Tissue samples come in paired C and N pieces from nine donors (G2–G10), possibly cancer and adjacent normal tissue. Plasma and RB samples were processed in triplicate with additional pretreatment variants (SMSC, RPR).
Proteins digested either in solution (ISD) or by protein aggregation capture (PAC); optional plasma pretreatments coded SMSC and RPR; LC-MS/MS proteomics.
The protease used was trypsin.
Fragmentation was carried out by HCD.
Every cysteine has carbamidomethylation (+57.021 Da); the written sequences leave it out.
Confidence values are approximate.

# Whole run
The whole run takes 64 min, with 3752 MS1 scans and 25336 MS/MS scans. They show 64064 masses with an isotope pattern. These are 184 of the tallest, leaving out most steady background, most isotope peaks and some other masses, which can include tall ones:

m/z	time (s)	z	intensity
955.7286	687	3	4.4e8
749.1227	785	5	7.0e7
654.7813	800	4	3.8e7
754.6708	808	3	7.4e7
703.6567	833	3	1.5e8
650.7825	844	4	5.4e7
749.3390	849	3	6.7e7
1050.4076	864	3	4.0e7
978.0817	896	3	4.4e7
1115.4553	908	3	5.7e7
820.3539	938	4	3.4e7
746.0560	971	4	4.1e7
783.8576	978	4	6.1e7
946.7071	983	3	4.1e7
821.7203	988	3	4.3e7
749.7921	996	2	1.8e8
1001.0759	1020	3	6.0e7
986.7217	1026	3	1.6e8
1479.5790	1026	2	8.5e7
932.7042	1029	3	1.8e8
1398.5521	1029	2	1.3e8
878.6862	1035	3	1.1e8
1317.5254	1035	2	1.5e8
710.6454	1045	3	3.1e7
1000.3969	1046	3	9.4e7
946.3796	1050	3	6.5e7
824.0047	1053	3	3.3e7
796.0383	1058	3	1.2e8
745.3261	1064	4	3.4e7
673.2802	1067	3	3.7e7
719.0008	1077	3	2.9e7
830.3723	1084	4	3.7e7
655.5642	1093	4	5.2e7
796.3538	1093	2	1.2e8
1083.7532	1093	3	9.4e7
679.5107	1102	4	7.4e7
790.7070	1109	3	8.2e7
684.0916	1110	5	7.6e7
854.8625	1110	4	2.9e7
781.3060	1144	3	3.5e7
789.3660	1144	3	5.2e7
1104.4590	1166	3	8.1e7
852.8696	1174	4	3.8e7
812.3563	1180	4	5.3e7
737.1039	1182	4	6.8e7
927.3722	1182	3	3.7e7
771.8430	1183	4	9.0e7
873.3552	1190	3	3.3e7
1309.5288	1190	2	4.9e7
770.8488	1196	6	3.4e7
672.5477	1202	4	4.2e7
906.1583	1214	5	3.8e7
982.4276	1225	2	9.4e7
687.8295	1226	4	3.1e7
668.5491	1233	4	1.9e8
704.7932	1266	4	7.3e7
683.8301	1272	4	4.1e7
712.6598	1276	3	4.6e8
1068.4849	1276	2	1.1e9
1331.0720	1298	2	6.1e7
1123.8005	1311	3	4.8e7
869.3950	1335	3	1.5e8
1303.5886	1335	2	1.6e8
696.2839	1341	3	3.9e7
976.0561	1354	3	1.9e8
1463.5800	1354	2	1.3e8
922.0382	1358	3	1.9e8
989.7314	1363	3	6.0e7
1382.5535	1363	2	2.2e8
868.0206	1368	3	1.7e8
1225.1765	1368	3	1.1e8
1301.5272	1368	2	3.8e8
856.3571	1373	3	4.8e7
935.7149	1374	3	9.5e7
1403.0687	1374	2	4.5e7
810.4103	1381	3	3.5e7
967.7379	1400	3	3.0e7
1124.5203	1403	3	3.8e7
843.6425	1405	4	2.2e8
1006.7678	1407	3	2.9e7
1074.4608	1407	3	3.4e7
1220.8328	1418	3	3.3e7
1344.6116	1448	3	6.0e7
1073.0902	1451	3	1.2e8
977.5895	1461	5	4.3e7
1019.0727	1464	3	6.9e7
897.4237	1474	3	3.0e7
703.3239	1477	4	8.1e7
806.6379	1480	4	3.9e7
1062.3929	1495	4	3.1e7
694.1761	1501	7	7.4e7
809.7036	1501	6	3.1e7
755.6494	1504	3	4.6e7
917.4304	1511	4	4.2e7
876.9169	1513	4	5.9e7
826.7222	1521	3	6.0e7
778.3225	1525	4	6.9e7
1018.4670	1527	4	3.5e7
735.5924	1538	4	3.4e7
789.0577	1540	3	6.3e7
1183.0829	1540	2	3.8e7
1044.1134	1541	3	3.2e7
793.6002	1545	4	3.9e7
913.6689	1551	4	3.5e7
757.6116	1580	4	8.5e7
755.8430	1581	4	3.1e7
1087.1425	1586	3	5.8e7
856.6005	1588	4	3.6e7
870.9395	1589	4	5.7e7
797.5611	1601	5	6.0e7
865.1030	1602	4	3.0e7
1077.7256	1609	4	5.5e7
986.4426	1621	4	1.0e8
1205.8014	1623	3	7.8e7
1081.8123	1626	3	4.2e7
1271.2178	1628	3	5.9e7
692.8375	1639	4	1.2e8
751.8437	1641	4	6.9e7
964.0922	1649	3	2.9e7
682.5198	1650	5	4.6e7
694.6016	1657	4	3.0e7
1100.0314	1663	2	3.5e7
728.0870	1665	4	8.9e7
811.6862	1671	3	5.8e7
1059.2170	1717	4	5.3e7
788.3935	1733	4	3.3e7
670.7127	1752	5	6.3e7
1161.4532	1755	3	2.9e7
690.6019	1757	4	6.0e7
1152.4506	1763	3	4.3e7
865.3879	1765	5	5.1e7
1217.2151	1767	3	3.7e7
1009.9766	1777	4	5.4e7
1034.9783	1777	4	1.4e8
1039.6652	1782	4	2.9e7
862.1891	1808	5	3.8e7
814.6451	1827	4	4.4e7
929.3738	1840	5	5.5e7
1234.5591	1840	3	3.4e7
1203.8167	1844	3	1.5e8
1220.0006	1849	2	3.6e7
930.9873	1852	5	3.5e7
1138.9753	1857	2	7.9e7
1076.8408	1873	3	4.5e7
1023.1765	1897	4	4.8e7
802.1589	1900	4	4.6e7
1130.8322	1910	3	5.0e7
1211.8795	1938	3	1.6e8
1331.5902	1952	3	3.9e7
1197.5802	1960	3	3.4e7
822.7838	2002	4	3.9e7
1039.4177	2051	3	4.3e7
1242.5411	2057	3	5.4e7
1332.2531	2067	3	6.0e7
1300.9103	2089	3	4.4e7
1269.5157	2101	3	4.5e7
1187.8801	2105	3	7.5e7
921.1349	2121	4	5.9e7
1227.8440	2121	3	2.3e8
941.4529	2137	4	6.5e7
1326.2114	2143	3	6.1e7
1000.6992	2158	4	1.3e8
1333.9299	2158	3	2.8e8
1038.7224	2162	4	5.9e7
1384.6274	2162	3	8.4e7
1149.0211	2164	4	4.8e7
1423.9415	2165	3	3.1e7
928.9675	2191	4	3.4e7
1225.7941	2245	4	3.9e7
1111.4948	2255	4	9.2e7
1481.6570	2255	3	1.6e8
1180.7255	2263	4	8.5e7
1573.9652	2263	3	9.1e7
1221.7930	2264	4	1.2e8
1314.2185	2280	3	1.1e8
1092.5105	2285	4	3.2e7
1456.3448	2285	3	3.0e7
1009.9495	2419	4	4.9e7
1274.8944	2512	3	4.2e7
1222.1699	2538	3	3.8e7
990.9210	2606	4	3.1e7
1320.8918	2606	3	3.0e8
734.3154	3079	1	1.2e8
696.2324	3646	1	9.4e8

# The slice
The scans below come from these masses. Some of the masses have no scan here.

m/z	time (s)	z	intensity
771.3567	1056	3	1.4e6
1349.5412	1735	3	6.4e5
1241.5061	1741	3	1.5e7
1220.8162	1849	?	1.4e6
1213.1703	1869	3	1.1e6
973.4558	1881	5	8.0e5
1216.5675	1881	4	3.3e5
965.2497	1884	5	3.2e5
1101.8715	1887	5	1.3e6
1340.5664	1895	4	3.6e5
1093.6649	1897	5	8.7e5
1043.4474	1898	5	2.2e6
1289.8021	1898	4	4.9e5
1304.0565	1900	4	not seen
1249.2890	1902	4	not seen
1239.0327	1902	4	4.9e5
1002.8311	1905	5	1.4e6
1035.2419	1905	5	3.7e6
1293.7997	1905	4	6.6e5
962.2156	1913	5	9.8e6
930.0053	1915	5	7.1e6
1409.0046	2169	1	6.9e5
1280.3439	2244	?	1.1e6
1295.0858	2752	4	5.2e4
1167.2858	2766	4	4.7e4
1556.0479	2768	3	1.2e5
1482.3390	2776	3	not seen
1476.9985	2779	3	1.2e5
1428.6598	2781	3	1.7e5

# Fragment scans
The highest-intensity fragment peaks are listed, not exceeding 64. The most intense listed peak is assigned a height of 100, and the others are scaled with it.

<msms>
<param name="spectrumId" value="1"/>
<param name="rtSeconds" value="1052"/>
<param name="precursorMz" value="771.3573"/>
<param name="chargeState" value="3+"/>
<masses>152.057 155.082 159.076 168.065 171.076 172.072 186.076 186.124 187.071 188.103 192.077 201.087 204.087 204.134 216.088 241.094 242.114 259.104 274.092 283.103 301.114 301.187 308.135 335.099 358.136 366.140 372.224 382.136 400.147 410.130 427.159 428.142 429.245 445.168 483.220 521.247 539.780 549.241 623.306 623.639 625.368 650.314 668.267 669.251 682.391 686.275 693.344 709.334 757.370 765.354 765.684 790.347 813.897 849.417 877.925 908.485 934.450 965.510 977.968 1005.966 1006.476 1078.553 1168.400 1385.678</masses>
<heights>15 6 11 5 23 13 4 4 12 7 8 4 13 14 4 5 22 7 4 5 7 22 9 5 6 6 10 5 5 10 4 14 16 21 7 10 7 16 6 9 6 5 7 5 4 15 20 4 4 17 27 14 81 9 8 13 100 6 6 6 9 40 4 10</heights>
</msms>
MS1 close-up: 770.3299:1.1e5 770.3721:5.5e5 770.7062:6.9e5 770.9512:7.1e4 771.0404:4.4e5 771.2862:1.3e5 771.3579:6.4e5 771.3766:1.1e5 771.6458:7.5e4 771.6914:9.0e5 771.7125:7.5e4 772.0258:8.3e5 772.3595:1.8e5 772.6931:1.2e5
Interpreted peaks: 204.134 (y2 +GK), 372.224 (y4 +PA), 429.245 (y5 +G), 625.368 (y7 +PV), 682.391 (y8 +G), 908.485 (y10 +P[+15.9949]P[+15.9949]), 965.510 (y11 +G), 1078.553 (y12 +P[+15.9949]), 539.780 (y12++), 1385.678 (y15 +P[+15.9949]GH), 693.344 (y15++), 757.370 (y17++ +GA), 813.897 (y18++ +P[+15.9949]), 849.417 (y19++ +A), 877.925 (y20++ +G), 934.450 (y21++ +P[+15.9949]), 977.968 (y22++ +S), 1006.476 (y23++ +G), 709.334 (y24+++ +N), 187.071 (b2 +GE), 301.114 (b3 +N), 358.136 (b4 +G), 445.168 (b5 +S), 686.275 (b8 +P[+15.9949]GA), 186.124 (y2-H2O), 283.103 (b3-H2O), 427.159 (b5-H2O), 428.142 (b5-NH3), 668.267 (b8-H2O), 669.251 (b8-NH3), 159.076 (a2), 765.354 (parent-H2O+++), 765.684 (parent-NH3+++), 155.082 (internal GP), 171.076 (internal P[+15.9949]G), 172.072 (internal NG), 201.087 (internal SP[+15.9949]), 241.094 (internal NGS-H2O), 242.114 (internal P[+15.9949]GA), 259.104 (internal NGS), 308.135 (internal P[+15.9949]GH), 483.220 (internal P[+15.9949]GAP[+15.9949]GA), 549.241 (internal P[+15.9949]GAP[+15.9949]GH)
Interpretation: GENGSP[+15.9949]GAP[+15.9949]GAP[+15.9949]GHP[+15.9949]GP[+15.9949]P[+15.9949]GPVGPAGK (0.75) / none of these (0.25)

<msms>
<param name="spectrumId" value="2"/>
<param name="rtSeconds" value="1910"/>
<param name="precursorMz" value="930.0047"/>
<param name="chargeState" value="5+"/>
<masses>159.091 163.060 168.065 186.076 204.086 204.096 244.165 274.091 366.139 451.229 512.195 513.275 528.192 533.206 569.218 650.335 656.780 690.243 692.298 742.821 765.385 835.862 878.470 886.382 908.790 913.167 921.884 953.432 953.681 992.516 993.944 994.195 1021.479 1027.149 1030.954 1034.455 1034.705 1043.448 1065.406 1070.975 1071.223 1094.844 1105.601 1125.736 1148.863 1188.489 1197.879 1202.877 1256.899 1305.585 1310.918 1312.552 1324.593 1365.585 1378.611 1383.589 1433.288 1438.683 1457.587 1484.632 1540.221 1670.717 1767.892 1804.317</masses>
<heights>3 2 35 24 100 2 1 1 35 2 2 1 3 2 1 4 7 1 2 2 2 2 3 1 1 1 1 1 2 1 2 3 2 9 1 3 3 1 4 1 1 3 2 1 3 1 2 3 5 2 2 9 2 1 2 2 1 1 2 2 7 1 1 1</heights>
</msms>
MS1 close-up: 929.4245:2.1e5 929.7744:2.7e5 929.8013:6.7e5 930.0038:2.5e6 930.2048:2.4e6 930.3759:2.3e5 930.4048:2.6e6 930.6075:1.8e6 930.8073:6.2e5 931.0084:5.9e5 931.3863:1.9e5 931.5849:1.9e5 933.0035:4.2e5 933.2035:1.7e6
Interpreted peaks: 513.275 (y5), 650.335 (y6 +H), 1043.448 (y9 +DYD), 1312.552 (y12 +PGD), 656.780 (y12++), 1383.589 (y13 +A), 692.298 (y13++), 1484.632 (y14 +T), 742.821 (y14++), 1670.717 (y15 +W), 835.862 (y15++), 886.382 (y16++ +T), 451.229 (b4), 765.385 (b8), 878.470 (b9 +I), 992.516 (b10 +N), 1105.601 (b11 +L), 1365.585 (y13-H2O), 168.065 (oxonium HexNAc-2H2O), 186.076 (oxonium HexNAc-H2O), 204.086 (oxonium HexNAc), 366.139 (oxonium HexHexNAc), 512.195 (oxonium HexHexNAcFuc), 528.192 (oxonium Hex2HexNAc), 1027.149 (Y1+++), 1094.844 (Y2+++), 1148.863 (Y3+++), 1202.877 (Y4+++), 1256.899 (Y5+++), 1438.683 (Y0++), 1540.221 (Y1++), 159.091 (immonium W)
Interpretation: AEIHGGSLIN[+1768.6395]LTWTAPGDDYDHGTAHK picked at isotope +1 (0.90)

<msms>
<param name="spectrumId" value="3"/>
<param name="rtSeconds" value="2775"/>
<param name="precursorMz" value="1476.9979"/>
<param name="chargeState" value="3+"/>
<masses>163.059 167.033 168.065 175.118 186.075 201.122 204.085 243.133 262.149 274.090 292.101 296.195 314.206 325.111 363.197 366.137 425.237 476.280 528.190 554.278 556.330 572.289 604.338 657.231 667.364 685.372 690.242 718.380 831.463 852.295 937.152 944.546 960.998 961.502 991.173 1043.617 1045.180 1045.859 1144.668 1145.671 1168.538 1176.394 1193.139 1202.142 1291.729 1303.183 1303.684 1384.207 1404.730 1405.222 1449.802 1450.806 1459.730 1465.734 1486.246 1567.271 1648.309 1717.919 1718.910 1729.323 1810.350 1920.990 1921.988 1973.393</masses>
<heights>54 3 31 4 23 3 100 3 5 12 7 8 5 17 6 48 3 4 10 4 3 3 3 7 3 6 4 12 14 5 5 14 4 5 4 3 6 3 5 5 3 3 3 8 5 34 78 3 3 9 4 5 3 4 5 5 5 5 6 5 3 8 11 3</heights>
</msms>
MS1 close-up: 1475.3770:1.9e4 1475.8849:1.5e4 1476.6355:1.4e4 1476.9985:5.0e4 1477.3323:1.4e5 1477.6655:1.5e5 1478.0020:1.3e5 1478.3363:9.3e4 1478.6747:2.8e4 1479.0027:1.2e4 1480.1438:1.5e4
Interpreted peaks: 175.118 (y1 +R), 262.149 (y2 +S), 363.197 (y3 +T), 476.280 (y4 +L), 604.338 (y5 +Q), 718.380 (y6 +N), 831.463 (y7 +L), 944.546 (y8 +I), 1043.617 (y9 +V), 1144.668 (y10 +T), 1291.729 (y11 +F), 1449.802 (y13 +GT), 1717.919 (y16 +PGN), 201.122 (b2 +LS), 314.206 (b3 +L), 556.330 (b5 +LE), 685.372 (b6 +E), 296.195 (b3-H2O), 667.364 (b6-H2O), 168.065 (oxonium HexNAc-2H2O), 186.075 (oxonium HexNAc-H2O), 204.085 (oxonium HexNAc), 366.137 (oxonium HexHexNAc), 528.190 (oxonium Hex2HexNAc), 1303.183 (Y1++), 1404.730 (Y2++), 243.133 (internal LE), 1145.671 (y10 iso1), 1303.684 (Y1++ iso1), 1405.222 (Y2++ iso1), 1450.806 (y13 iso1), 1718.910 (y16 iso1)
Interpretation: LSLLEEPGNGTFTVILNQLTSR plus an N-glycan near 2027 Da; its composition is open (0.90)

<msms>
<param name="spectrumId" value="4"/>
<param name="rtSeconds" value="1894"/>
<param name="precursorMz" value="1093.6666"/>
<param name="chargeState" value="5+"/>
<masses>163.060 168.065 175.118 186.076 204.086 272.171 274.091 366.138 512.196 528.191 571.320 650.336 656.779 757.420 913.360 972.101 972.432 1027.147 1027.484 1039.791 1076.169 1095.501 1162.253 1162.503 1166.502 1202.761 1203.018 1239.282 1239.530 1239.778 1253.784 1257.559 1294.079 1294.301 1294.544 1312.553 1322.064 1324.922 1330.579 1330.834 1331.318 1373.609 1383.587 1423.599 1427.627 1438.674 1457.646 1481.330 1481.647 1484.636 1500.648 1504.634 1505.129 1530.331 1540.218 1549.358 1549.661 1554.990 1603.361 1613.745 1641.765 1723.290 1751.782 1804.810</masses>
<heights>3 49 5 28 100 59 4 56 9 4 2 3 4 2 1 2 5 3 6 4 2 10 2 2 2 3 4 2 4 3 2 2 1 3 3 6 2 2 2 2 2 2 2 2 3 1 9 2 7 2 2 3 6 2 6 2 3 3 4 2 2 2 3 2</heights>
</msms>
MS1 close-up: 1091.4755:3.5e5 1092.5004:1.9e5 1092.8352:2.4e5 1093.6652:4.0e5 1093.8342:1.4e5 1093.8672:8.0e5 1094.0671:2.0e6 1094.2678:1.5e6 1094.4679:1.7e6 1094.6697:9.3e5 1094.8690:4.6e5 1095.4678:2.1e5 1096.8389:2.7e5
Interpreted peaks: no assignments
Interpretation: no confident match

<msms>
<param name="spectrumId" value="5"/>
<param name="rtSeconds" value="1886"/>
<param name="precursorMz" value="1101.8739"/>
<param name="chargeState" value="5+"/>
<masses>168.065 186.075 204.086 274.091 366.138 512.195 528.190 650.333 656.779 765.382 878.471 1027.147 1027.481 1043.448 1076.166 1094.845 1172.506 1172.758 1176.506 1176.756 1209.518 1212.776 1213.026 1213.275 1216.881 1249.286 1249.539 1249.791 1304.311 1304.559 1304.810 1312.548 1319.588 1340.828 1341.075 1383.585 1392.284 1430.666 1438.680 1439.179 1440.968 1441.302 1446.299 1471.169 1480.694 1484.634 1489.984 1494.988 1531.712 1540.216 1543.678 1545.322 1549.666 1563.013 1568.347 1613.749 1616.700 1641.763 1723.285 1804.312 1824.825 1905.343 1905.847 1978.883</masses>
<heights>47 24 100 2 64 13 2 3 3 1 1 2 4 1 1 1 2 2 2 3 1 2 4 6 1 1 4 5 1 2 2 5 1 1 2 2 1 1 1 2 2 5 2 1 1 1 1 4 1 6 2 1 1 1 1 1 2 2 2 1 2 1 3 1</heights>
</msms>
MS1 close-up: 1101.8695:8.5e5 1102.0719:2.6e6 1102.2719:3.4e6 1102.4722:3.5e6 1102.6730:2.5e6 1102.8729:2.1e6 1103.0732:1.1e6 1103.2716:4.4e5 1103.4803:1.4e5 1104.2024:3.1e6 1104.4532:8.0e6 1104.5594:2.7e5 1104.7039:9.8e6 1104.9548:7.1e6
Interpreted peaks: 650.333 (y6), 1043.448 (y9 +DYD), 1312.548 (y12 +PGD), 656.779 (y12++), 1383.585 (y13 +A), 1484.634 (y14 +T), 765.382 (b8), 878.471 (b9 +I), 168.065 (oxonium HexNAc-2H2O), 186.075 (oxonium HexNAc-H2O), 204.086 (oxonium HexNAc), 366.138 (oxonium HexHexNAc), 512.195 (oxonium HexHexNAcFuc), 528.190 (oxonium Hex2HexNAc), 1027.147 (Y1+++), 1094.845 (Y2+++), 1438.680 (Y0++), 1540.216 (Y1++), 1641.763 (Y2++), 1027.481 (Y1+++ iso1), 1439.179 (Y0++ iso1)
Interpretation: AEIHGGSLINLTWTAPGDDYDHGTAHK with an N-glycan of about 2629 Da, composition not settled (0.90)

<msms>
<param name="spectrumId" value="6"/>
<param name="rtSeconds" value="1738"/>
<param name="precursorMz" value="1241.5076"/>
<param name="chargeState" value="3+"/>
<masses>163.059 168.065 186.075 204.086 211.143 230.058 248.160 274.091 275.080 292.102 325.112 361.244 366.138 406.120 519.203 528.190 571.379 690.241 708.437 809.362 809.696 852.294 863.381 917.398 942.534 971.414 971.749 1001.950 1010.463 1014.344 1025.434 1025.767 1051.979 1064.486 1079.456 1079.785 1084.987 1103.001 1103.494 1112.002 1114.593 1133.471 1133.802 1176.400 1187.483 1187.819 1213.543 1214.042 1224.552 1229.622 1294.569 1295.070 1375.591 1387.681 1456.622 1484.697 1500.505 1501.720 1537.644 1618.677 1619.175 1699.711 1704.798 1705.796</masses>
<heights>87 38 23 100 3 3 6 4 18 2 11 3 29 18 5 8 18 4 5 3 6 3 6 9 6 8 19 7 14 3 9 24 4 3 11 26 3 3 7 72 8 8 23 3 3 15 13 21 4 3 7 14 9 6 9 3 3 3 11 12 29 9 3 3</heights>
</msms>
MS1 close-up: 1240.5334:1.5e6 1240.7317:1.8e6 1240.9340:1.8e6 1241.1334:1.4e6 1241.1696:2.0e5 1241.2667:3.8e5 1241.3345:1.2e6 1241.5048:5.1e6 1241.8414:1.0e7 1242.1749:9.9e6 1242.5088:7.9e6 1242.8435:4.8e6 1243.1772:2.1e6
Interpreted peaks: 248.160 (y2 +TK), 361.244 (y3 +I), 571.379 (y5 +PL), 708.437 (y6 +H), 942.534 (y8 +SF), 1114.593 (y10 +GD), 1229.622 (y11 +D), 1387.681 (y13 +GT), 1501.720 (y14 +N), 275.080 (b2 +CN), 406.120 (b3 +M), 519.203 (b4 +I), 1484.697 (y14-NH3), 168.065 (oxonium HexNAc-2H2O), 186.075 (oxonium HexNAc-H2O), 204.086 (oxonium HexNAc), 366.138 (oxonium HexHexNAc), 528.190 (oxonium Hex2HexNAc), 809.362 (Y2+++), 863.381 (Y3+++), 917.398 (Y4+++), 971.414 (Y5+++), 1010.463 (Y0++), 1112.002 (Y1++), 1213.543 (Y2++), 1294.569 (Y3++), 1375.591 (Y4++), 1456.622 (Y5++), 211.143 (internal PL), 809.696 (Y2+++ iso1), 971.749 (Y5+++ iso1), 1214.042 (Y2++ iso1), 1295.070 (Y3++ iso1)
Interpretation: CNMINGTDGDSFHPLITK, glycosylated (about 1703 Da of glycan, composition uncertain) (0.90)

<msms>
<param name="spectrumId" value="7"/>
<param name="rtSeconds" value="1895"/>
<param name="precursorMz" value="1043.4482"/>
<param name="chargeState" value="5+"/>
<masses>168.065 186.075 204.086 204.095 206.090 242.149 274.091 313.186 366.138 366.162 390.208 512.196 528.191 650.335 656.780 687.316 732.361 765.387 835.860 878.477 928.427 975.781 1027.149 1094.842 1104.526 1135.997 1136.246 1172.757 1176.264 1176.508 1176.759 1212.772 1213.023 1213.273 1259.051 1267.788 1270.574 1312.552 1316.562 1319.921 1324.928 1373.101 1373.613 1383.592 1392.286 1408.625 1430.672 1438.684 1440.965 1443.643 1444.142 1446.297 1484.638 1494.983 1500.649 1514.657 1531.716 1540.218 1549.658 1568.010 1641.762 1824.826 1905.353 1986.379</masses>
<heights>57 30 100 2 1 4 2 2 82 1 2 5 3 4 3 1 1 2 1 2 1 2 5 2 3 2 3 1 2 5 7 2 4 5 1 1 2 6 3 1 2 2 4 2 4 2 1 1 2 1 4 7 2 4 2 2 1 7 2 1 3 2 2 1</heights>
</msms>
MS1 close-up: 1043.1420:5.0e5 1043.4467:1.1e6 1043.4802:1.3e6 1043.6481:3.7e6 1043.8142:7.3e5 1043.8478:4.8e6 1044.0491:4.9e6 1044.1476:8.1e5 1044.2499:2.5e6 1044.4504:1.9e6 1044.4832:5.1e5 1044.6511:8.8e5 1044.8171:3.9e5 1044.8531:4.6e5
Interpreted peaks: 650.335 (y6), 928.427 (y8 +YD), 1312.552 (y12), 656.780 (y12++), 1383.592 (y13 +A), 1484.638 (y14 +T), 835.860 (y15++ +W), 765.387 (b8), 878.477 (b9 +I), 1104.526 (y20-NH3++), 168.065 (oxonium HexNAc-2H2O), 186.075 (oxonium HexNAc-H2O), 204.086 (oxonium HexNAc), 366.138 (oxonium HexHexNAc), 512.196 (oxonium HexHexNAcFuc), 528.191 (oxonium Hex2HexNAc), 1027.149 (Y1+++), 1094.842 (Y2+++), 1438.684 (Y0++), 1540.218 (Y1++), 1641.762 (Y2++)
Interpretation: AEIHGGSLIN[+2336.8511]LTWTAPGDDYDHGTAHK (0.90)

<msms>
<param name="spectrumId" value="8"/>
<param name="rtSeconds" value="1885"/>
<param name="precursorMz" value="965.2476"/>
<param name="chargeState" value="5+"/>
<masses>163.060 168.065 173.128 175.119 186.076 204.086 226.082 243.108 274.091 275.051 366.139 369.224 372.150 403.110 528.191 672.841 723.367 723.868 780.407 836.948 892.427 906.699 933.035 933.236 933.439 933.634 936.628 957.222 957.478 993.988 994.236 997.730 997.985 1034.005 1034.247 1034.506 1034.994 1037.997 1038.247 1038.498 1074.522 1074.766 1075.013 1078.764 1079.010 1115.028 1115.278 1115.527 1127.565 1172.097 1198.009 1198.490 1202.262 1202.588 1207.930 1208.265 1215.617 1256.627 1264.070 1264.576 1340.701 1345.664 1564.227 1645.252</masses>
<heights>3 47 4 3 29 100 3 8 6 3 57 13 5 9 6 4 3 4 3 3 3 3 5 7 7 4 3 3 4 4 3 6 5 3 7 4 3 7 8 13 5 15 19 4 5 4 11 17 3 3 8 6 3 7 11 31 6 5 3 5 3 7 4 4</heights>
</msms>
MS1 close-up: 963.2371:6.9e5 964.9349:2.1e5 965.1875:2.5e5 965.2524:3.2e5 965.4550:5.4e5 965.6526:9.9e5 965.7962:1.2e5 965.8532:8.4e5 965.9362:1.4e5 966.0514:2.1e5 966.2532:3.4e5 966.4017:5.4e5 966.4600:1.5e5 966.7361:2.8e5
Interpreted peaks: no assignments
Interpretation: no confident match

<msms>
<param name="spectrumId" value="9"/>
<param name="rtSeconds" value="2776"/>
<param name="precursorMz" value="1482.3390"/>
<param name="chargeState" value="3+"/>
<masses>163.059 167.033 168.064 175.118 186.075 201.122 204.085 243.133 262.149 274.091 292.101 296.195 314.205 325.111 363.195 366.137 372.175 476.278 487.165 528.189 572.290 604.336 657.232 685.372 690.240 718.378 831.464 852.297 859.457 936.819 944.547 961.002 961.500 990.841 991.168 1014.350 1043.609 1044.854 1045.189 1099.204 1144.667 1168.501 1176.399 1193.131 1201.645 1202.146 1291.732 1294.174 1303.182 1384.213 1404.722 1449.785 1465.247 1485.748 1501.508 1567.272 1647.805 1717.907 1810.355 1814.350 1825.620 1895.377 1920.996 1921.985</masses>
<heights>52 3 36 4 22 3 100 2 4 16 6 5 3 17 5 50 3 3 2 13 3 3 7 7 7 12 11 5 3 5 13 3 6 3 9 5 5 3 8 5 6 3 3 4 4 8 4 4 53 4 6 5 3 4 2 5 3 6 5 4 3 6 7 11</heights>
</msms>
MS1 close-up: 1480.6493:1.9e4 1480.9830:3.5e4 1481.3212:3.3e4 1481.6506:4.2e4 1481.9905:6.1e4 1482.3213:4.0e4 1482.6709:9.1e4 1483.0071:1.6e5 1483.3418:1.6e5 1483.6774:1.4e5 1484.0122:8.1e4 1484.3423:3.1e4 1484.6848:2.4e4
Interpreted peaks: 175.118 (y1 +R), 262.149 (y2 +S), 363.195 (y3 +T), 476.278 (y4 +L), 604.336 (y5 +Q), 718.378 (y6 +N), 831.464 (y7 +L), 944.547 (y8 +I), 1043.609 (y9 +V), 1144.667 (y10 +T), 1291.732 (y11 +F), 1449.785 (y13 +GT), 1717.907 (y16 +PGN), 859.457 (y16++), 201.122 (b2 +LS), 314.205 (b3 +L), 685.372 (b6 +LEE), 296.195 (b3-H2O), 168.064 (oxonium HexNAc-2H2O), 186.075 (oxonium HexNAc-H2O), 204.085 (oxonium HexNAc), 274.091 (oxonium NeuAc-H2O), 292.101 (oxonium NeuAc), 366.137 (oxonium HexHexNAc), 528.189 (oxonium Hex2HexNAc), 657.232 (oxonium HexHexNAcNeuAc), 936.819 (Y2+++), 990.841 (Y3+++), 1044.854 (Y4+++), 1201.645 (Y0++), 1303.182 (Y1++), 1404.722 (Y2++), 1485.748 (Y3++), 1647.805 (Y5++), 243.133 (internal LE), 372.175 (internal LEE), 991.168 (Y3+++ iso1), 1045.189 (Y4+++ iso1), 1202.146 (Y0++ iso1)
Interpretation: LSLLEEPGN[+2042.7196]GTFTVILNQLTSR (0.90)

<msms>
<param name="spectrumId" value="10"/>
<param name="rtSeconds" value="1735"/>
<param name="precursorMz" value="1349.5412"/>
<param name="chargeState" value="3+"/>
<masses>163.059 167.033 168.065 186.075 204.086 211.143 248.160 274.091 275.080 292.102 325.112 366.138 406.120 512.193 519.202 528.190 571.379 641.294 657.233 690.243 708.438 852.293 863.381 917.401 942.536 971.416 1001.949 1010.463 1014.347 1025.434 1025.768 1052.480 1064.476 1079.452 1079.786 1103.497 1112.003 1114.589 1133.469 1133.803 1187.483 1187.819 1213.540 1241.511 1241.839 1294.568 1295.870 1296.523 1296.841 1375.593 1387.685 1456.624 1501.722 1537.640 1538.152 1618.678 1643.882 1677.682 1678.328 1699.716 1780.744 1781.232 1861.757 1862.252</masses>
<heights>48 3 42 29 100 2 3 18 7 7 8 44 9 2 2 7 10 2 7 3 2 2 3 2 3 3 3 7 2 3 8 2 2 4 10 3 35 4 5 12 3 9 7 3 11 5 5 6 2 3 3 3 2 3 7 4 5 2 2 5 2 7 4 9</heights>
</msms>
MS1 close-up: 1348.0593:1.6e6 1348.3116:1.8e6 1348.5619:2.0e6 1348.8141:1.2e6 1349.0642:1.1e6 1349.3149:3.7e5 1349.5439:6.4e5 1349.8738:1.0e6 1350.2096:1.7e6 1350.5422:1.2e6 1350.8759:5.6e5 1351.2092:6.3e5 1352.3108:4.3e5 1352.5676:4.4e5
Interpreted peaks: 248.160 (y2 +TK), 571.379 (y5 +PLI), 708.438 (y6 +H), 942.536 (y8 +SF), 1114.589 (y10 +GD), 1387.685 (y13 +GTD), 1501.722 (y14 +N), 275.080 (b2 +CN), 406.120 (b3 +M), 519.202 (b4 +I), 168.065 (oxonium HexNAc-2H2O), 186.075 (oxonium HexNAc-H2O), 204.086 (oxonium HexNAc), 366.138 (oxonium HexHexNAc), 528.190 (oxonium Hex2HexNAc), 863.381 (Y3+++), 917.401 (Y4+++), 971.416 (Y5+++), 1010.463 (Y0++), 1112.003 (Y1++), 1213.540 (Y2++), 1294.568 (Y3++), 1375.593 (Y4++), 1456.624 (Y5++), 211.143 (internal PL)
Interpretation: CNMINGTDGDSFHPLITK carrying about 2027 Da of N-glycan of unsettled composition (0.90)

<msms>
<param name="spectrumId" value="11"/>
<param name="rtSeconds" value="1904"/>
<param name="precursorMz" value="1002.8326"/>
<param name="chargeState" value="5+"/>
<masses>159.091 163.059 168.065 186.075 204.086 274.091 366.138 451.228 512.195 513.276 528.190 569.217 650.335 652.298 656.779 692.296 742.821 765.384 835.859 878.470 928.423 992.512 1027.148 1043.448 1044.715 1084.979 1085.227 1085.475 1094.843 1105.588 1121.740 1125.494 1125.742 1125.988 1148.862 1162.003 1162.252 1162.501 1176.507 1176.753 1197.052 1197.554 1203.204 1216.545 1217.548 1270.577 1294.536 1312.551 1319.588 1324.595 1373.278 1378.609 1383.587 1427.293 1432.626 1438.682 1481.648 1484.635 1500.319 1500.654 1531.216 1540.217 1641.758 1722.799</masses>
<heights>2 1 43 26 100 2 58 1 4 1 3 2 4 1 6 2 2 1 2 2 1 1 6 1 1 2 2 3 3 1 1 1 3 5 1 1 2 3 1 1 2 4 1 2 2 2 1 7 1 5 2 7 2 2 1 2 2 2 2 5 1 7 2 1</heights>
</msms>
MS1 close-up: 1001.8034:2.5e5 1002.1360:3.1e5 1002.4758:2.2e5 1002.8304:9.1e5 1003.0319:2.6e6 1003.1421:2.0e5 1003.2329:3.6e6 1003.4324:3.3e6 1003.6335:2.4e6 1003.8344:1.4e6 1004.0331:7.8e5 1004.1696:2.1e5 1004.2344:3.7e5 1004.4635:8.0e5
Interpreted peaks: 513.276 (y5), 650.335 (y6 +H), 928.423 (y8 +YD), 1043.448 (y9 +D), 1312.551 (y12 +PGD), 656.779 (y12++), 1383.587 (y13 +A), 692.296 (y13++), 1484.635 (y14 +T), 742.821 (y14++), 835.859 (y15++ +W), 451.228 (b4), 652.298 (b7 +GGS), 765.384 (b8 +L), 878.470 (b9 +I), 992.512 (b10 +N), 1105.588 (b11 +L), 1294.536 (y12-H2O), 168.065 (oxonium HexNAc-2H2O), 186.075 (oxonium HexNAc-H2O), 204.086 (oxonium HexNAc), 366.138 (oxonium HexHexNAc), 512.195 (oxonium HexHexNAcFuc), 528.190 (oxonium Hex2HexNAc), 1027.148 (Y1+++), 1094.843 (Y2+++), 1148.862 (Y3+++), 1438.682 (Y0++), 1540.217 (Y1++), 1641.758 (Y2++), 159.091 (immonium W)
Interpretation: AEIHGGSLIN[+2133.7717]LTWTAPGDDYDHGTAHK (0.90)

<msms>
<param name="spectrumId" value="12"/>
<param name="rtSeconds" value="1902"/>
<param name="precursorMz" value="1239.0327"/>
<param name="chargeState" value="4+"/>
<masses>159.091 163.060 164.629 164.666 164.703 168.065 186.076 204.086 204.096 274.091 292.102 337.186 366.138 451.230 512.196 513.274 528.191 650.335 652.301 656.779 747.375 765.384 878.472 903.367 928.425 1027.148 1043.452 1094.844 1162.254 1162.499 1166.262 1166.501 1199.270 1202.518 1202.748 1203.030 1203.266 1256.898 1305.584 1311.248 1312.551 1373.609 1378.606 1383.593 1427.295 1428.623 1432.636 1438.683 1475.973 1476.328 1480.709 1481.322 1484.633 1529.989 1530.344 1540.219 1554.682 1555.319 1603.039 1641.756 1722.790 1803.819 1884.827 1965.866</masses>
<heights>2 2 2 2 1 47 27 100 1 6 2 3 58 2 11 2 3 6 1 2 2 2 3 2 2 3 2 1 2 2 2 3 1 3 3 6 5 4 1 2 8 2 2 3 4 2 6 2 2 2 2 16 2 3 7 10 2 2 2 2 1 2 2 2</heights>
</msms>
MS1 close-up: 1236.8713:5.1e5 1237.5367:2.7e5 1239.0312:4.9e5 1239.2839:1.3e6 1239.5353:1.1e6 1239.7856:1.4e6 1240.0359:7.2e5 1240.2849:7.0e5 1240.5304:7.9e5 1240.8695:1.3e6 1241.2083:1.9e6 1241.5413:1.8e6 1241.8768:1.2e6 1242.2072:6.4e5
Interpreted peaks: 513.274 (y5), 650.335 (y6 +H), 928.425 (y8 +YD), 1043.452 (y9 +D), 1312.551 (y12 +PGD), 656.779 (y12++), 1383.593 (y13 +A), 1484.633 (y14 +T), 1884.827 (y17 +LTW), 451.230 (b4), 652.301 (b7 +GGS), 765.384 (b8 +L), 878.472 (b9 +I), 747.375 (b8-H2O), 168.065 (oxonium HexNAc-2H2O), 186.076 (oxonium HexNAc-H2O), 204.086 (oxonium HexNAc), 366.138 (oxonium HexHexNAc), 512.196 (oxonium HexHexNAcFuc), 528.191 (oxonium Hex2HexNAc), 1027.148 (Y1+++), 1094.844 (Y2+++), 1256.898 (Y5+++), 1438.683 (Y0++), 1540.219 (Y1++), 1641.756 (Y2++), 1722.790 (Y3++), 1803.819 (Y4++), 159.091 (immonium W)
Interpretation: AEIHGGSLINLTWTAPGDDYDHGTAHK, glycosylated (about 2077 Da of glycan, composition uncertain) (0.90)

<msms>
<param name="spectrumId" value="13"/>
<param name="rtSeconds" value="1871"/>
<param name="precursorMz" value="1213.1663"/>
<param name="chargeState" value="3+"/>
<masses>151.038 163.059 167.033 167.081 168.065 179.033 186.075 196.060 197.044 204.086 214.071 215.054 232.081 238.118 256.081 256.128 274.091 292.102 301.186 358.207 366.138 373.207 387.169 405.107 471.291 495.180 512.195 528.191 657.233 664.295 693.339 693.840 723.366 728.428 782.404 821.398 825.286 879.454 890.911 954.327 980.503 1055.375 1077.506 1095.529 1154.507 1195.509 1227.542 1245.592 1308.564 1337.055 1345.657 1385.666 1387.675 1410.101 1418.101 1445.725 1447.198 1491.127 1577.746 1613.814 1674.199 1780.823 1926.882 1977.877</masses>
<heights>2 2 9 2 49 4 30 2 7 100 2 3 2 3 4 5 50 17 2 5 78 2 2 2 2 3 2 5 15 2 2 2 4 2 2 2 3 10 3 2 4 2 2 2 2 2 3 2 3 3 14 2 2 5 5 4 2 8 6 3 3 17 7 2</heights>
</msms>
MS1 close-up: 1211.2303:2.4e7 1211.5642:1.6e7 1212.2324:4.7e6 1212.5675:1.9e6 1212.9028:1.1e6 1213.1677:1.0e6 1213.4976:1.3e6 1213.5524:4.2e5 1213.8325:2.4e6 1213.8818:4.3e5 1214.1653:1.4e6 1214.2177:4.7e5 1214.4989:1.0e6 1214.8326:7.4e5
Interpreted peaks: 301.186 (y3 +PGK), 358.207 (y4 +G), 471.291 (y5 +I), 728.428 (y8 +GTV), 168.065 (oxonium HexNAc-2H2O), 186.075 (oxonium HexNAc-H2O), 204.086 (oxonium HexNAc), 274.091 (oxonium NeuAc-H2O), 292.102 (oxonium NeuAc), 366.138 (oxonium HexHexNAc), 512.195 (oxonium HexHexNAcFuc), 528.191 (oxonium Hex2HexNAc), 657.233 (oxonium HexHexNAcNeuAc), 890.911 (Y1++), 1154.507 (Y4++), 1577.746 (Y0), 1780.823 (Y1), 1926.882 (Y1+Fuc)
Interpretation: MEACMLN[+2059.7349]GTVIGPGK (0.90)

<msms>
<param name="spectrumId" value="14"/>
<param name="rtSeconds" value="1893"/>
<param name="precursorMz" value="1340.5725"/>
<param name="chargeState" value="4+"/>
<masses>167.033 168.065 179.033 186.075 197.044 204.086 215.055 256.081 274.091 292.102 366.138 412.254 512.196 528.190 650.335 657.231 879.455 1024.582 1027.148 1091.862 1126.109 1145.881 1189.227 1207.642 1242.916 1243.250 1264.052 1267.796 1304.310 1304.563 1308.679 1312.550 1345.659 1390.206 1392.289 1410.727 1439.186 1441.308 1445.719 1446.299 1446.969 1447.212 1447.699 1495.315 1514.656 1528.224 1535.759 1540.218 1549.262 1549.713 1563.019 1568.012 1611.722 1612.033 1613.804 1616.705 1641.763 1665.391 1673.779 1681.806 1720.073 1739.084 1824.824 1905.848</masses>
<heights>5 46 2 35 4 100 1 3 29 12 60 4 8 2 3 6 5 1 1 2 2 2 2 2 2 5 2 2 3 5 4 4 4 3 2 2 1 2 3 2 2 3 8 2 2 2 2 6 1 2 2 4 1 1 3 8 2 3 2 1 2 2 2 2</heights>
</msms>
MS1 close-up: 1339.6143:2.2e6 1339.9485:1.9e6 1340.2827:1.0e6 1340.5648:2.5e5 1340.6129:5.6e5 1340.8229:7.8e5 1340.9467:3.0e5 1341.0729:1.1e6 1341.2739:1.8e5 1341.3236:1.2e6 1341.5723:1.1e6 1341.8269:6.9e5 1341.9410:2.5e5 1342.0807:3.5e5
Interpreted peaks: no assignments
Interpretation: unknown

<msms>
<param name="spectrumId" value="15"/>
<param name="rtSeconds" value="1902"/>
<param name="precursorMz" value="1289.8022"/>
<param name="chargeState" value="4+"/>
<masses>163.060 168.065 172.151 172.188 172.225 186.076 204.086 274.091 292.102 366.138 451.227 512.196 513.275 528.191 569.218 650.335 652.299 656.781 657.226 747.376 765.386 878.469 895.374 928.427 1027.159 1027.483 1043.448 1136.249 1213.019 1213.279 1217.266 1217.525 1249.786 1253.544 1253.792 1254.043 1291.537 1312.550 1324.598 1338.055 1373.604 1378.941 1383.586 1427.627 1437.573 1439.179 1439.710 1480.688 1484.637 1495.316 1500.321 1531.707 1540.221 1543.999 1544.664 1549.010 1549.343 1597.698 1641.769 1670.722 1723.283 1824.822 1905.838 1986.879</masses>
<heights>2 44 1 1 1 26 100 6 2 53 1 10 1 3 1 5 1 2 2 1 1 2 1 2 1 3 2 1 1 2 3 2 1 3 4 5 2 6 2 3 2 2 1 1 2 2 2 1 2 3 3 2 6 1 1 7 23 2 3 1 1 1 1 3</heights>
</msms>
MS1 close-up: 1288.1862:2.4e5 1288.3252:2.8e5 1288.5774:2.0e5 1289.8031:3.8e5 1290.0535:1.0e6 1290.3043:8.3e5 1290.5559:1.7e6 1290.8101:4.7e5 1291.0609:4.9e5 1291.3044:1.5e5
Interpreted peaks: 513.275 (y5), 650.335 (y6 +H), 928.427 (y8 +YD), 1043.448 (y9 +D), 1312.550 (y12 +PGD), 656.781 (y12++), 1383.586 (y13 +A), 1484.637 (y14 +T), 1670.722 (y15 +W), 451.227 (b4), 652.299 (b7 +GGS), 765.386 (b8 +L), 878.469 (b9 +I), 747.376 (b8-H2O), 168.065 (oxonium HexNAc-2H2O), 186.076 (oxonium HexNAc-H2O), 204.086 (oxonium HexNAc), 366.138 (oxonium HexHexNAc), 512.196 (oxonium HexHexNAcFuc), 528.191 (oxonium Hex2HexNAc), 1027.159 (Y1+++), 1540.221 (Y1++), 1641.769 (Y2++)
Interpretation: AEIHGGSLINLTWTAPGDDYDHGTAHK, glycosylated (about 2280 Da of glycan, composition uncertain) (0.90)

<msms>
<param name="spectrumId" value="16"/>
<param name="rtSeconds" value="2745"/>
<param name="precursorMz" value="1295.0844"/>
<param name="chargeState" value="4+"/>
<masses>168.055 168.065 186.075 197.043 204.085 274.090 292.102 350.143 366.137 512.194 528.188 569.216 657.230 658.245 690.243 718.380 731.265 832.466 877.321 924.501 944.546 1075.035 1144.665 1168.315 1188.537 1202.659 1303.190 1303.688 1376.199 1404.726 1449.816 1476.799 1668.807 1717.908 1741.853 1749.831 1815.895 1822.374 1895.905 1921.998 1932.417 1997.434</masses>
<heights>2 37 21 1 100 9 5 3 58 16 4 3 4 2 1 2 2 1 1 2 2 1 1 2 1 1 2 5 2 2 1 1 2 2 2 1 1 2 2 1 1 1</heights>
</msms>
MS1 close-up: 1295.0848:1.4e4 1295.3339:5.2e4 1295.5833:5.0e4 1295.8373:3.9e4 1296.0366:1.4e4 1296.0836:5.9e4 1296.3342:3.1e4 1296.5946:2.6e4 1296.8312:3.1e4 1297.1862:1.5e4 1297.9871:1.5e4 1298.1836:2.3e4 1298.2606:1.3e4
Interpreted peaks: 718.380 (y6), 944.546 (y8 +IL), 1144.665 (y10 +TV), 1449.816 (y13 +GTF), 1717.908 (y16 +PGN), 168.065 (oxonium HexNAc-2H2O), 186.075 (oxonium HexNAc-H2O), 204.085 (oxonium HexNAc), 274.090 (oxonium NeuAc-H2O), 292.102 (oxonium NeuAc), 366.137 (oxonium HexHexNAc), 512.194 (oxonium HexHexNAcFuc), 528.188 (oxonium Hex2HexNAc), 657.230 (oxonium HexHexNAcNeuAc), 1303.190 (Y1++), 1376.199 (Y1+Fuc++), 1404.726 (Y2++), 1303.688 (Y1++ iso1)
Interpretation: LSLLEEPGNGTFTVILNQLTSR, glycosylated (about 2774 Da of glycan, composition uncertain), taking the precursor as the M+1 isotope peak (0.90)

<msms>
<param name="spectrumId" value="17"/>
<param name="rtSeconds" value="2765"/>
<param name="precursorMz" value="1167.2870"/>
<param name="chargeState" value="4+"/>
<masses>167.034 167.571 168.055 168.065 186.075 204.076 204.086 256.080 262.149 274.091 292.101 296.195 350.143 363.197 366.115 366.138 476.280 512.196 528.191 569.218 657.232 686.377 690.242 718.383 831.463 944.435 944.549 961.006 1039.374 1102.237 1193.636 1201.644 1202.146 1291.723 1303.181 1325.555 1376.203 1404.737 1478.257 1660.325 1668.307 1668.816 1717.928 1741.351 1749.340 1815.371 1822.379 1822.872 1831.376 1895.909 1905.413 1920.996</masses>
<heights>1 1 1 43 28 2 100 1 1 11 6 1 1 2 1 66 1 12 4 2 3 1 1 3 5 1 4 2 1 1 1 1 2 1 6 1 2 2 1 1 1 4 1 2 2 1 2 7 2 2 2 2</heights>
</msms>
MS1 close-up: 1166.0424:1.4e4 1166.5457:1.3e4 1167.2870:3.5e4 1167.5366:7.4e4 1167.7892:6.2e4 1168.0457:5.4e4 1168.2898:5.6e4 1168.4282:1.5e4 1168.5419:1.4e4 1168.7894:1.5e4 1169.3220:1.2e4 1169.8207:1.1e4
Interpreted peaks: 262.149 (y2 +SR), 363.197 (y3 +T), 476.280 (y4 +L), 718.383 (y6 +NQ), 831.463 (y7 +L), 944.549 (y8 +I), 1291.723 (y11 +FTV), 1717.928 (y16), 296.195 (b3-H2O), 168.065 (oxonium HexNAc-2H2O), 186.075 (oxonium HexNAc-H2O), 204.086 (oxonium HexNAc), 274.091 (oxonium NeuAc-H2O), 292.101 (oxonium NeuAc), 366.138 (oxonium HexHexNAc), 512.196 (oxonium HexHexNAcFuc), 528.191 (oxonium Hex2HexNAc), 657.232 (oxonium HexHexNAcNeuAc), 1201.644 (Y0++), 1303.181 (Y1++), 1376.203 (Y1+Fuc++), 1404.737 (Y2++), 1202.146 (Y0++ iso1)
Interpretation: LSLLEEPGN[+2262.8143]GTFTVILNQLTSR picked at isotope +1 (0.90)

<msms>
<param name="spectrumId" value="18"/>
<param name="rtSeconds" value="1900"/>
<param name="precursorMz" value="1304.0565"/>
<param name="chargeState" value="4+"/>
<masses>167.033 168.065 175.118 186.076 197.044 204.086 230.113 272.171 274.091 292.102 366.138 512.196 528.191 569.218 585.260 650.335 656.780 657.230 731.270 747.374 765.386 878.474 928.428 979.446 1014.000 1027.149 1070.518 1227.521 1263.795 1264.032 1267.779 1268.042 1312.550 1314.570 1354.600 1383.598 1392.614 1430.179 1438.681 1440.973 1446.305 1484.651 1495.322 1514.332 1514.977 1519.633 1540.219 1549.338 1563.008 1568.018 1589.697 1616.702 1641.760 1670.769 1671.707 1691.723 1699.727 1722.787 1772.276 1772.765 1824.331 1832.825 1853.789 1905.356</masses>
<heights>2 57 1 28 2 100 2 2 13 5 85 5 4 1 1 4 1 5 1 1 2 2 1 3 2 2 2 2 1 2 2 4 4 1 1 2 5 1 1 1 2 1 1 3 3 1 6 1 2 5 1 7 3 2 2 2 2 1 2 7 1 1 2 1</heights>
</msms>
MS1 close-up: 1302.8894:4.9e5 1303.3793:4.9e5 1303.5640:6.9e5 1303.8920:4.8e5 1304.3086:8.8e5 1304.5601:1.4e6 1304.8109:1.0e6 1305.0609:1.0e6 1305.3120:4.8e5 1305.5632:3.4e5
Interpreted peaks: 650.335 (y6), 928.428 (y8 +YD), 1312.550 (y12), 656.780 (y12++), 1383.598 (y13 +A), 1484.651 (y14 +T), 765.386 (b8), 878.474 (b9 +I), 747.374 (b8-H2O), 168.065 (oxonium HexNAc-2H2O), 186.076 (oxonium HexNAc-H2O), 204.086 (oxonium HexNAc), 366.138 (oxonium HexHexNAc), 512.196 (oxonium HexHexNAcFuc), 528.191 (oxonium Hex2HexNAc), 1027.149 (Y1+++), 1438.681 (Y0++), 1540.219 (Y1++), 1641.760 (Y2++), 1722.787 (Y3++), 230.113 (internal GTA)
Interpretation: AEIHGGSLINLTWTAPGDDYDHGTAHK carrying about 2337 Da of N-glycan of unsettled composition (0.90)

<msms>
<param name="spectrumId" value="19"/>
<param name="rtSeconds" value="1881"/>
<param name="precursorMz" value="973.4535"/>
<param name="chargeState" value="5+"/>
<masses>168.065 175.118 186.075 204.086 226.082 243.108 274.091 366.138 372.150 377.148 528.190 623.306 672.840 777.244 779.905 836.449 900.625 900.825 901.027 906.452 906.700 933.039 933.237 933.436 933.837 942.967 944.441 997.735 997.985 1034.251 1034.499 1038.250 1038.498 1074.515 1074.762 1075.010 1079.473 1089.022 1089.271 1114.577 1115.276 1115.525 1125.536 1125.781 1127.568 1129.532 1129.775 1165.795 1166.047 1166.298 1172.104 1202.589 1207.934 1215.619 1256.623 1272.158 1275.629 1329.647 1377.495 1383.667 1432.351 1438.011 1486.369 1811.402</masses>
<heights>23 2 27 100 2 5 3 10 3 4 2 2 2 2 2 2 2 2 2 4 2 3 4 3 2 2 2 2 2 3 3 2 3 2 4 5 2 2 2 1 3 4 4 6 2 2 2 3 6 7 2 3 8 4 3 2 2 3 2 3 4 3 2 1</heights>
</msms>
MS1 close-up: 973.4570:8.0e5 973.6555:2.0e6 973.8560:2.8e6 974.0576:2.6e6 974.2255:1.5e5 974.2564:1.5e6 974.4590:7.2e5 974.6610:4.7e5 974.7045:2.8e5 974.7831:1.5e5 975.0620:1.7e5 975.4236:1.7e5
Interpreted peaks: 175.118 (y1 +R), 623.306 (y11++), 672.840 (y12++ +V), 779.905 (y14++ +TI), 836.449 (y15++ +I), 243.108 (b2 +NQ), 372.150 (b3 +E), 1079.473 (b9), 226.082 (b2-NH3), 168.065 (oxonium HexNAc-2H2O), 186.075 (oxonium HexNAc-H2O), 204.086 (oxonium HexNAc), 366.138 (oxonium HexHexNAc), 528.190 (oxonium Hex2HexNAc), 1207.934 (Y1+++), 1256.623 (Y1+Fuc+++), 1275.629 (Y2+++), 1329.647 (Y3+++), 1383.667 (Y4+++), 1811.402 (Y1++)
Interpretation: NQELEDNVHISPNGSIITIVGTRPSNHGTYR plus an N-glycan near 1445 Da; its composition is open (0.90)

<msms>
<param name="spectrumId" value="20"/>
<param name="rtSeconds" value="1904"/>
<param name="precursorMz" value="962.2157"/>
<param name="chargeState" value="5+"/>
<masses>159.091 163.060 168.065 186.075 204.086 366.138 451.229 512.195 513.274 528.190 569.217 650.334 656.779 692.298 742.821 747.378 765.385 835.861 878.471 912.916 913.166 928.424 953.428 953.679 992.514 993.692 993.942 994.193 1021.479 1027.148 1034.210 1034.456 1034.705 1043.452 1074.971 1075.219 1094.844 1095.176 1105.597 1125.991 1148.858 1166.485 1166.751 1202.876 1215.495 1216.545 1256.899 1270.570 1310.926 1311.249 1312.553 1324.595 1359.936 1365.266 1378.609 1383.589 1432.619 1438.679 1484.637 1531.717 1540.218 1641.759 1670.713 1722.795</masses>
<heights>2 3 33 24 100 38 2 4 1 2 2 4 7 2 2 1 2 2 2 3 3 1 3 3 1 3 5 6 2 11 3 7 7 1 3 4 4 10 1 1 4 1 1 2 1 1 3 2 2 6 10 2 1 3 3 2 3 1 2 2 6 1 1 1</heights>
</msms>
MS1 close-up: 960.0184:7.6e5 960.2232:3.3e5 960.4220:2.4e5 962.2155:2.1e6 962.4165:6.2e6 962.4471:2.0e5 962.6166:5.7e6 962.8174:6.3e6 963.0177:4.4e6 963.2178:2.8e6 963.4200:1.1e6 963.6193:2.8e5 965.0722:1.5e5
Interpreted peaks: 513.274 (y5), 650.334 (y6 +H), 928.424 (y8 +YD), 1043.452 (y9 +D), 1215.495 (y11 +GD), 1312.553 (y12 +P), 656.779 (y12++), 1383.589 (y13 +A), 692.298 (y13++), 1484.637 (y14 +T), 742.821 (y14++), 1670.713 (y15 +W), 835.861 (y15++), 451.229 (b4), 765.385 (b8), 878.471 (b9 +I), 992.514 (b10 +N), 1105.597 (b11 +L), 168.065 (oxonium HexNAc-2H2O), 186.075 (oxonium HexNAc-H2O), 204.086 (oxonium HexNAc), 366.138 (oxonium HexHexNAc), 512.195 (oxonium HexHexNAcFuc), 528.190 (oxonium Hex2HexNAc), 1027.148 (Y1+++), 1094.844 (Y2+++), 1148.858 (Y3+++), 1202.876 (Y4+++), 1256.899 (Y5+++), 1438.679 (Y0++), 1540.218 (Y1++), 1641.759 (Y2++), 1722.795 (Y3++), 159.091 (immonium W), 1095.176 (Y2+++ iso1)
Interpretation: AEIHGGSLIN[+1930.6923]LTWTAPGDDYDHGTAHK (0.90)

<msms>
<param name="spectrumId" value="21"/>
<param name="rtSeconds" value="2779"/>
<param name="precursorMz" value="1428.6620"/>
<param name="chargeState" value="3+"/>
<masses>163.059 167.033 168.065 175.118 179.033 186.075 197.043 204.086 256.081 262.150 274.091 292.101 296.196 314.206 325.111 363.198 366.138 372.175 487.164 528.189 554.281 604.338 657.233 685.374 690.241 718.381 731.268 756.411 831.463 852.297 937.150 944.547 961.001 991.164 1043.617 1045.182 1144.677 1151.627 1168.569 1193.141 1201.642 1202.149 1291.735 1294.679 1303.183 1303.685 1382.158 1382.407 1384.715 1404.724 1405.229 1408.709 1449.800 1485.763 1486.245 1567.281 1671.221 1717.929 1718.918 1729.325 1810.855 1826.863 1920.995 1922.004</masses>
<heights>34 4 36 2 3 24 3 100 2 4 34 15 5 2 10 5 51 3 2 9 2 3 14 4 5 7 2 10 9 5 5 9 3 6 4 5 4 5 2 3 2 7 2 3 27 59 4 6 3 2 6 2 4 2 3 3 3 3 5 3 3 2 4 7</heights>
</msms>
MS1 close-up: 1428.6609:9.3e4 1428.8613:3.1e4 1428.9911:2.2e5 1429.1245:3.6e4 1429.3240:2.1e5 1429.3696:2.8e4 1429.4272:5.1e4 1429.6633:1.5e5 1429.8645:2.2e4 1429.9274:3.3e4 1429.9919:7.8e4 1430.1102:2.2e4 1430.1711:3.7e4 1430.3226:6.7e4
Interpreted peaks: 175.118 (y1 +R), 262.150 (y2 +S), 363.198 (y3 +T), 604.338 (y5 +QL), 718.381 (y6 +N), 831.463 (y7 +L), 944.547 (y8 +I), 1043.617 (y9 +V), 1291.735 (y11 +FT), 1449.800 (y13 +GT), 1717.929 (y16 +PGN), 314.206 (b3 +LSL), 685.374 (b6 +LEE), 296.196 (b3-H2O), 168.065 (oxonium HexNAc-2H2O), 186.075 (oxonium HexNAc-H2O), 204.086 (oxonium HexNAc), 274.091 (oxonium NeuAc-H2O), 292.101 (oxonium NeuAc), 366.138 (oxonium HexHexNAc), 528.189 (oxonium Hex2HexNAc), 657.233 (oxonium HexHexNAcNeuAc), 1201.642 (Y0++), 1303.183 (Y1++), 1404.724 (Y2++), 1485.763 (Y3++), 372.175 (internal LEE), 1202.149 (Y0++ iso1), 1303.685 (Y1++ iso1), 1405.229 (Y2++ iso1), 1718.918 (y16 iso1)
Interpretation: LSLLEEPGNGTFTVILNQLTSR plus an N-glycan near 1882 Da; its composition is open (0.90)

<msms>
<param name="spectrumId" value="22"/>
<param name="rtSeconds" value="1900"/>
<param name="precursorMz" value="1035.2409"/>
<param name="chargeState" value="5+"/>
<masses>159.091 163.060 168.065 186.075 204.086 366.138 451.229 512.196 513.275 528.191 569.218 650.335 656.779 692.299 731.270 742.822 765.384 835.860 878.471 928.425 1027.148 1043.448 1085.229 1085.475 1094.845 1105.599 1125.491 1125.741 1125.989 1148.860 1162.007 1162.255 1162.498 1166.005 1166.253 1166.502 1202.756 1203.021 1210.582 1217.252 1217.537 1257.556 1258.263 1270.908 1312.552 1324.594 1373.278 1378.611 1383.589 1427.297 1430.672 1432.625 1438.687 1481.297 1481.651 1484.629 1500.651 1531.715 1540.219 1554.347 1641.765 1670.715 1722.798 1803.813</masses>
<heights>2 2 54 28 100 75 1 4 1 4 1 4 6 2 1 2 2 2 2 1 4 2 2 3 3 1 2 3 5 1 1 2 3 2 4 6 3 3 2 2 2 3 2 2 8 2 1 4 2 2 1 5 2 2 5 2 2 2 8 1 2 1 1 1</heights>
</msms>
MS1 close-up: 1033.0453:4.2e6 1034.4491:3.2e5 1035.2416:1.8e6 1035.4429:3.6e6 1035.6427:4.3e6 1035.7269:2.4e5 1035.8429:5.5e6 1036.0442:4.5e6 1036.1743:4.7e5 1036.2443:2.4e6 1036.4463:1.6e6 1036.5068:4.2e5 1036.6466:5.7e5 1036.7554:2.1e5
Interpreted peaks: 513.275 (y5), 650.335 (y6 +H), 928.425 (y8 +YD), 1043.448 (y9 +D), 1312.552 (y12 +PGD), 656.779 (y12++), 1383.589 (y13 +A), 692.299 (y13++), 1484.629 (y14 +T), 742.822 (y14++), 1670.715 (y15 +W), 835.860 (y15++), 451.229 (b4), 765.384 (b8), 878.471 (b9 +I), 1105.599 (b11 +NL), 168.065 (oxonium HexNAc-2H2O), 186.075 (oxonium HexNAc-H2O), 204.086 (oxonium HexNAc), 366.138 (oxonium HexHexNAc), 512.196 (oxonium HexHexNAcFuc), 528.191 (oxonium Hex2HexNAc), 1027.148 (Y1+++), 1094.845 (Y2+++), 1148.860 (Y3+++), 1438.687 (Y0++), 1540.219 (Y1++), 1641.765 (Y2++), 1722.798 (Y3++), 1803.813 (Y4++), 159.091 (immonium W)
Interpretation: AEIHGGSLIN[+2295.8245]LTWTAPGDDYDHGTAHK (0.90)

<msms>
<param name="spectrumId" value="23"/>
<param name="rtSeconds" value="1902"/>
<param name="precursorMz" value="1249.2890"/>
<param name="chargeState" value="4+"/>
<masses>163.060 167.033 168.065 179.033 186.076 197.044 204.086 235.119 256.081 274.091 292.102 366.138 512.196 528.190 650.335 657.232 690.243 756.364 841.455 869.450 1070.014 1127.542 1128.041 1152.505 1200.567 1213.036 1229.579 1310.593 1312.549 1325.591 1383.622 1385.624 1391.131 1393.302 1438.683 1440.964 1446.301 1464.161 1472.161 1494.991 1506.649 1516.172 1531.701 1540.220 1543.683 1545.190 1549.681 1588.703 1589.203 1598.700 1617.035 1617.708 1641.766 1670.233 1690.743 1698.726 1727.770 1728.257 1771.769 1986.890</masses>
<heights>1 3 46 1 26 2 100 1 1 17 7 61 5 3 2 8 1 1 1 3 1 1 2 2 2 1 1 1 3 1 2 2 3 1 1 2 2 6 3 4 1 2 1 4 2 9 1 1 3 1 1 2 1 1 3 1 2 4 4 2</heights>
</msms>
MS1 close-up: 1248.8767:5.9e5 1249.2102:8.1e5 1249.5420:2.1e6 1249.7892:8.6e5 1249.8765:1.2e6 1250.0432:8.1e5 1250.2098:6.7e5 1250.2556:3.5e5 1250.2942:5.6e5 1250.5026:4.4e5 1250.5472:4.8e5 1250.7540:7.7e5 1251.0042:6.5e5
Interpreted peaks: no assignments
Interpretation: not identified

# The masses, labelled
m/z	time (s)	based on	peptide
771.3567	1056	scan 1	GENGSP[+15.9949]GAP[+15.9949]GAP[+15.9949]GHP[+15.9949]GP[+15.9949]P[+15.9949]GPVGPAGK (uncertain)
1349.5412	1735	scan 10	CNMINGTDGDSFHPLITK carrying about 2027 Da of N-glycan of unsettled composition
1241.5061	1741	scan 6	CNMINGTDGDSFHPLITK, glycosylated (about 1703 Da of glycan, composition uncertain)
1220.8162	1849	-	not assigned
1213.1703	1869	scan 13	MEACMLN[+2059.7349]GTVIGPGK
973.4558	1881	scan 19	NQELEDNVHISPNGSIITIVGTRPSNHGTYR, glycosylated (about 1445 Da of glycan, composition uncertain)
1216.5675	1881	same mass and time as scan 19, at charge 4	NQELEDNVHISPNGSIITIVGTRPSNHGTYR plus an N-glycan near 1445 Da; its composition is open
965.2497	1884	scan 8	not assigned
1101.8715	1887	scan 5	AEIHGGSLINLTWTAPGDDYDHGTAHK with an N-glycan of about 2629 Da, composition not settled
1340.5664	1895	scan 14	not assigned
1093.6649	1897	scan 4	not assigned
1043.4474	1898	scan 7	AEIHGGSLIN[+2336.8511]LTWTAPGDDYDHGTAHK
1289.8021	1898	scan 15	AEIHGGSLINLTWTAPGDDYDHGTAHK carrying about 2280 Da of N-glycan of unsettled composition
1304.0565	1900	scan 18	AEIHGGSLINLTWTAPGDDYDHGTAHK carrying about 2337 Da of N-glycan of unsettled composition
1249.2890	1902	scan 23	not assigned
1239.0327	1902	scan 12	AEIHGGSLINLTWTAPGDDYDHGTAHK, glycosylated (about 2077 Da of glycan, composition uncertain)
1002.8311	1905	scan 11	AEIHGGSLIN[+2133.7717]LTWTAPGDDYDHGTAHK
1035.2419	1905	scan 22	AEIHGGSLIN[+2295.8245]LTWTAPGDDYDHGTAHK
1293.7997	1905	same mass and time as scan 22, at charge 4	AEIHGGSLIN[+2295.8245]LTWTAPGDDYDHGTAHK
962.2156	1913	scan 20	AEIHGGSLIN[+1930.6923]LTWTAPGDDYDHGTAHK
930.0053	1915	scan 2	AEIHGGSLIN[+1768.6395]LTWTAPGDDYDHGTAHK picked at isotope +1
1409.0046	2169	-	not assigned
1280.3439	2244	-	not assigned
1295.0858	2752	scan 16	LSLLEEPGNGTFTVILNQLTSR plus an N-glycan near 2774 Da; its composition is open, taking the precursor as the M+1 isotope peak
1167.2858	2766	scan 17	LSLLEEPGN[+2262.8143]GTFTVILNQLTSR picked at isotope +1
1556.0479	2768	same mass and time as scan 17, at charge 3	LSLLEEPGN[+2262.8143]GTFTVILNQLTSR picked at isotope +1
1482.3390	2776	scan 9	LSLLEEPGN[+2042.7196]GTFTVILNQLTSR
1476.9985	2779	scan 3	LSLLEEPGNGTFTVILNQLTSR, glycosylated (about 2027 Da of glycan, composition uncertain)
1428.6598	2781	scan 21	LSLLEEPGNGTFTVILNQLTSR with an N-glycan of about 1882 Da, composition not settled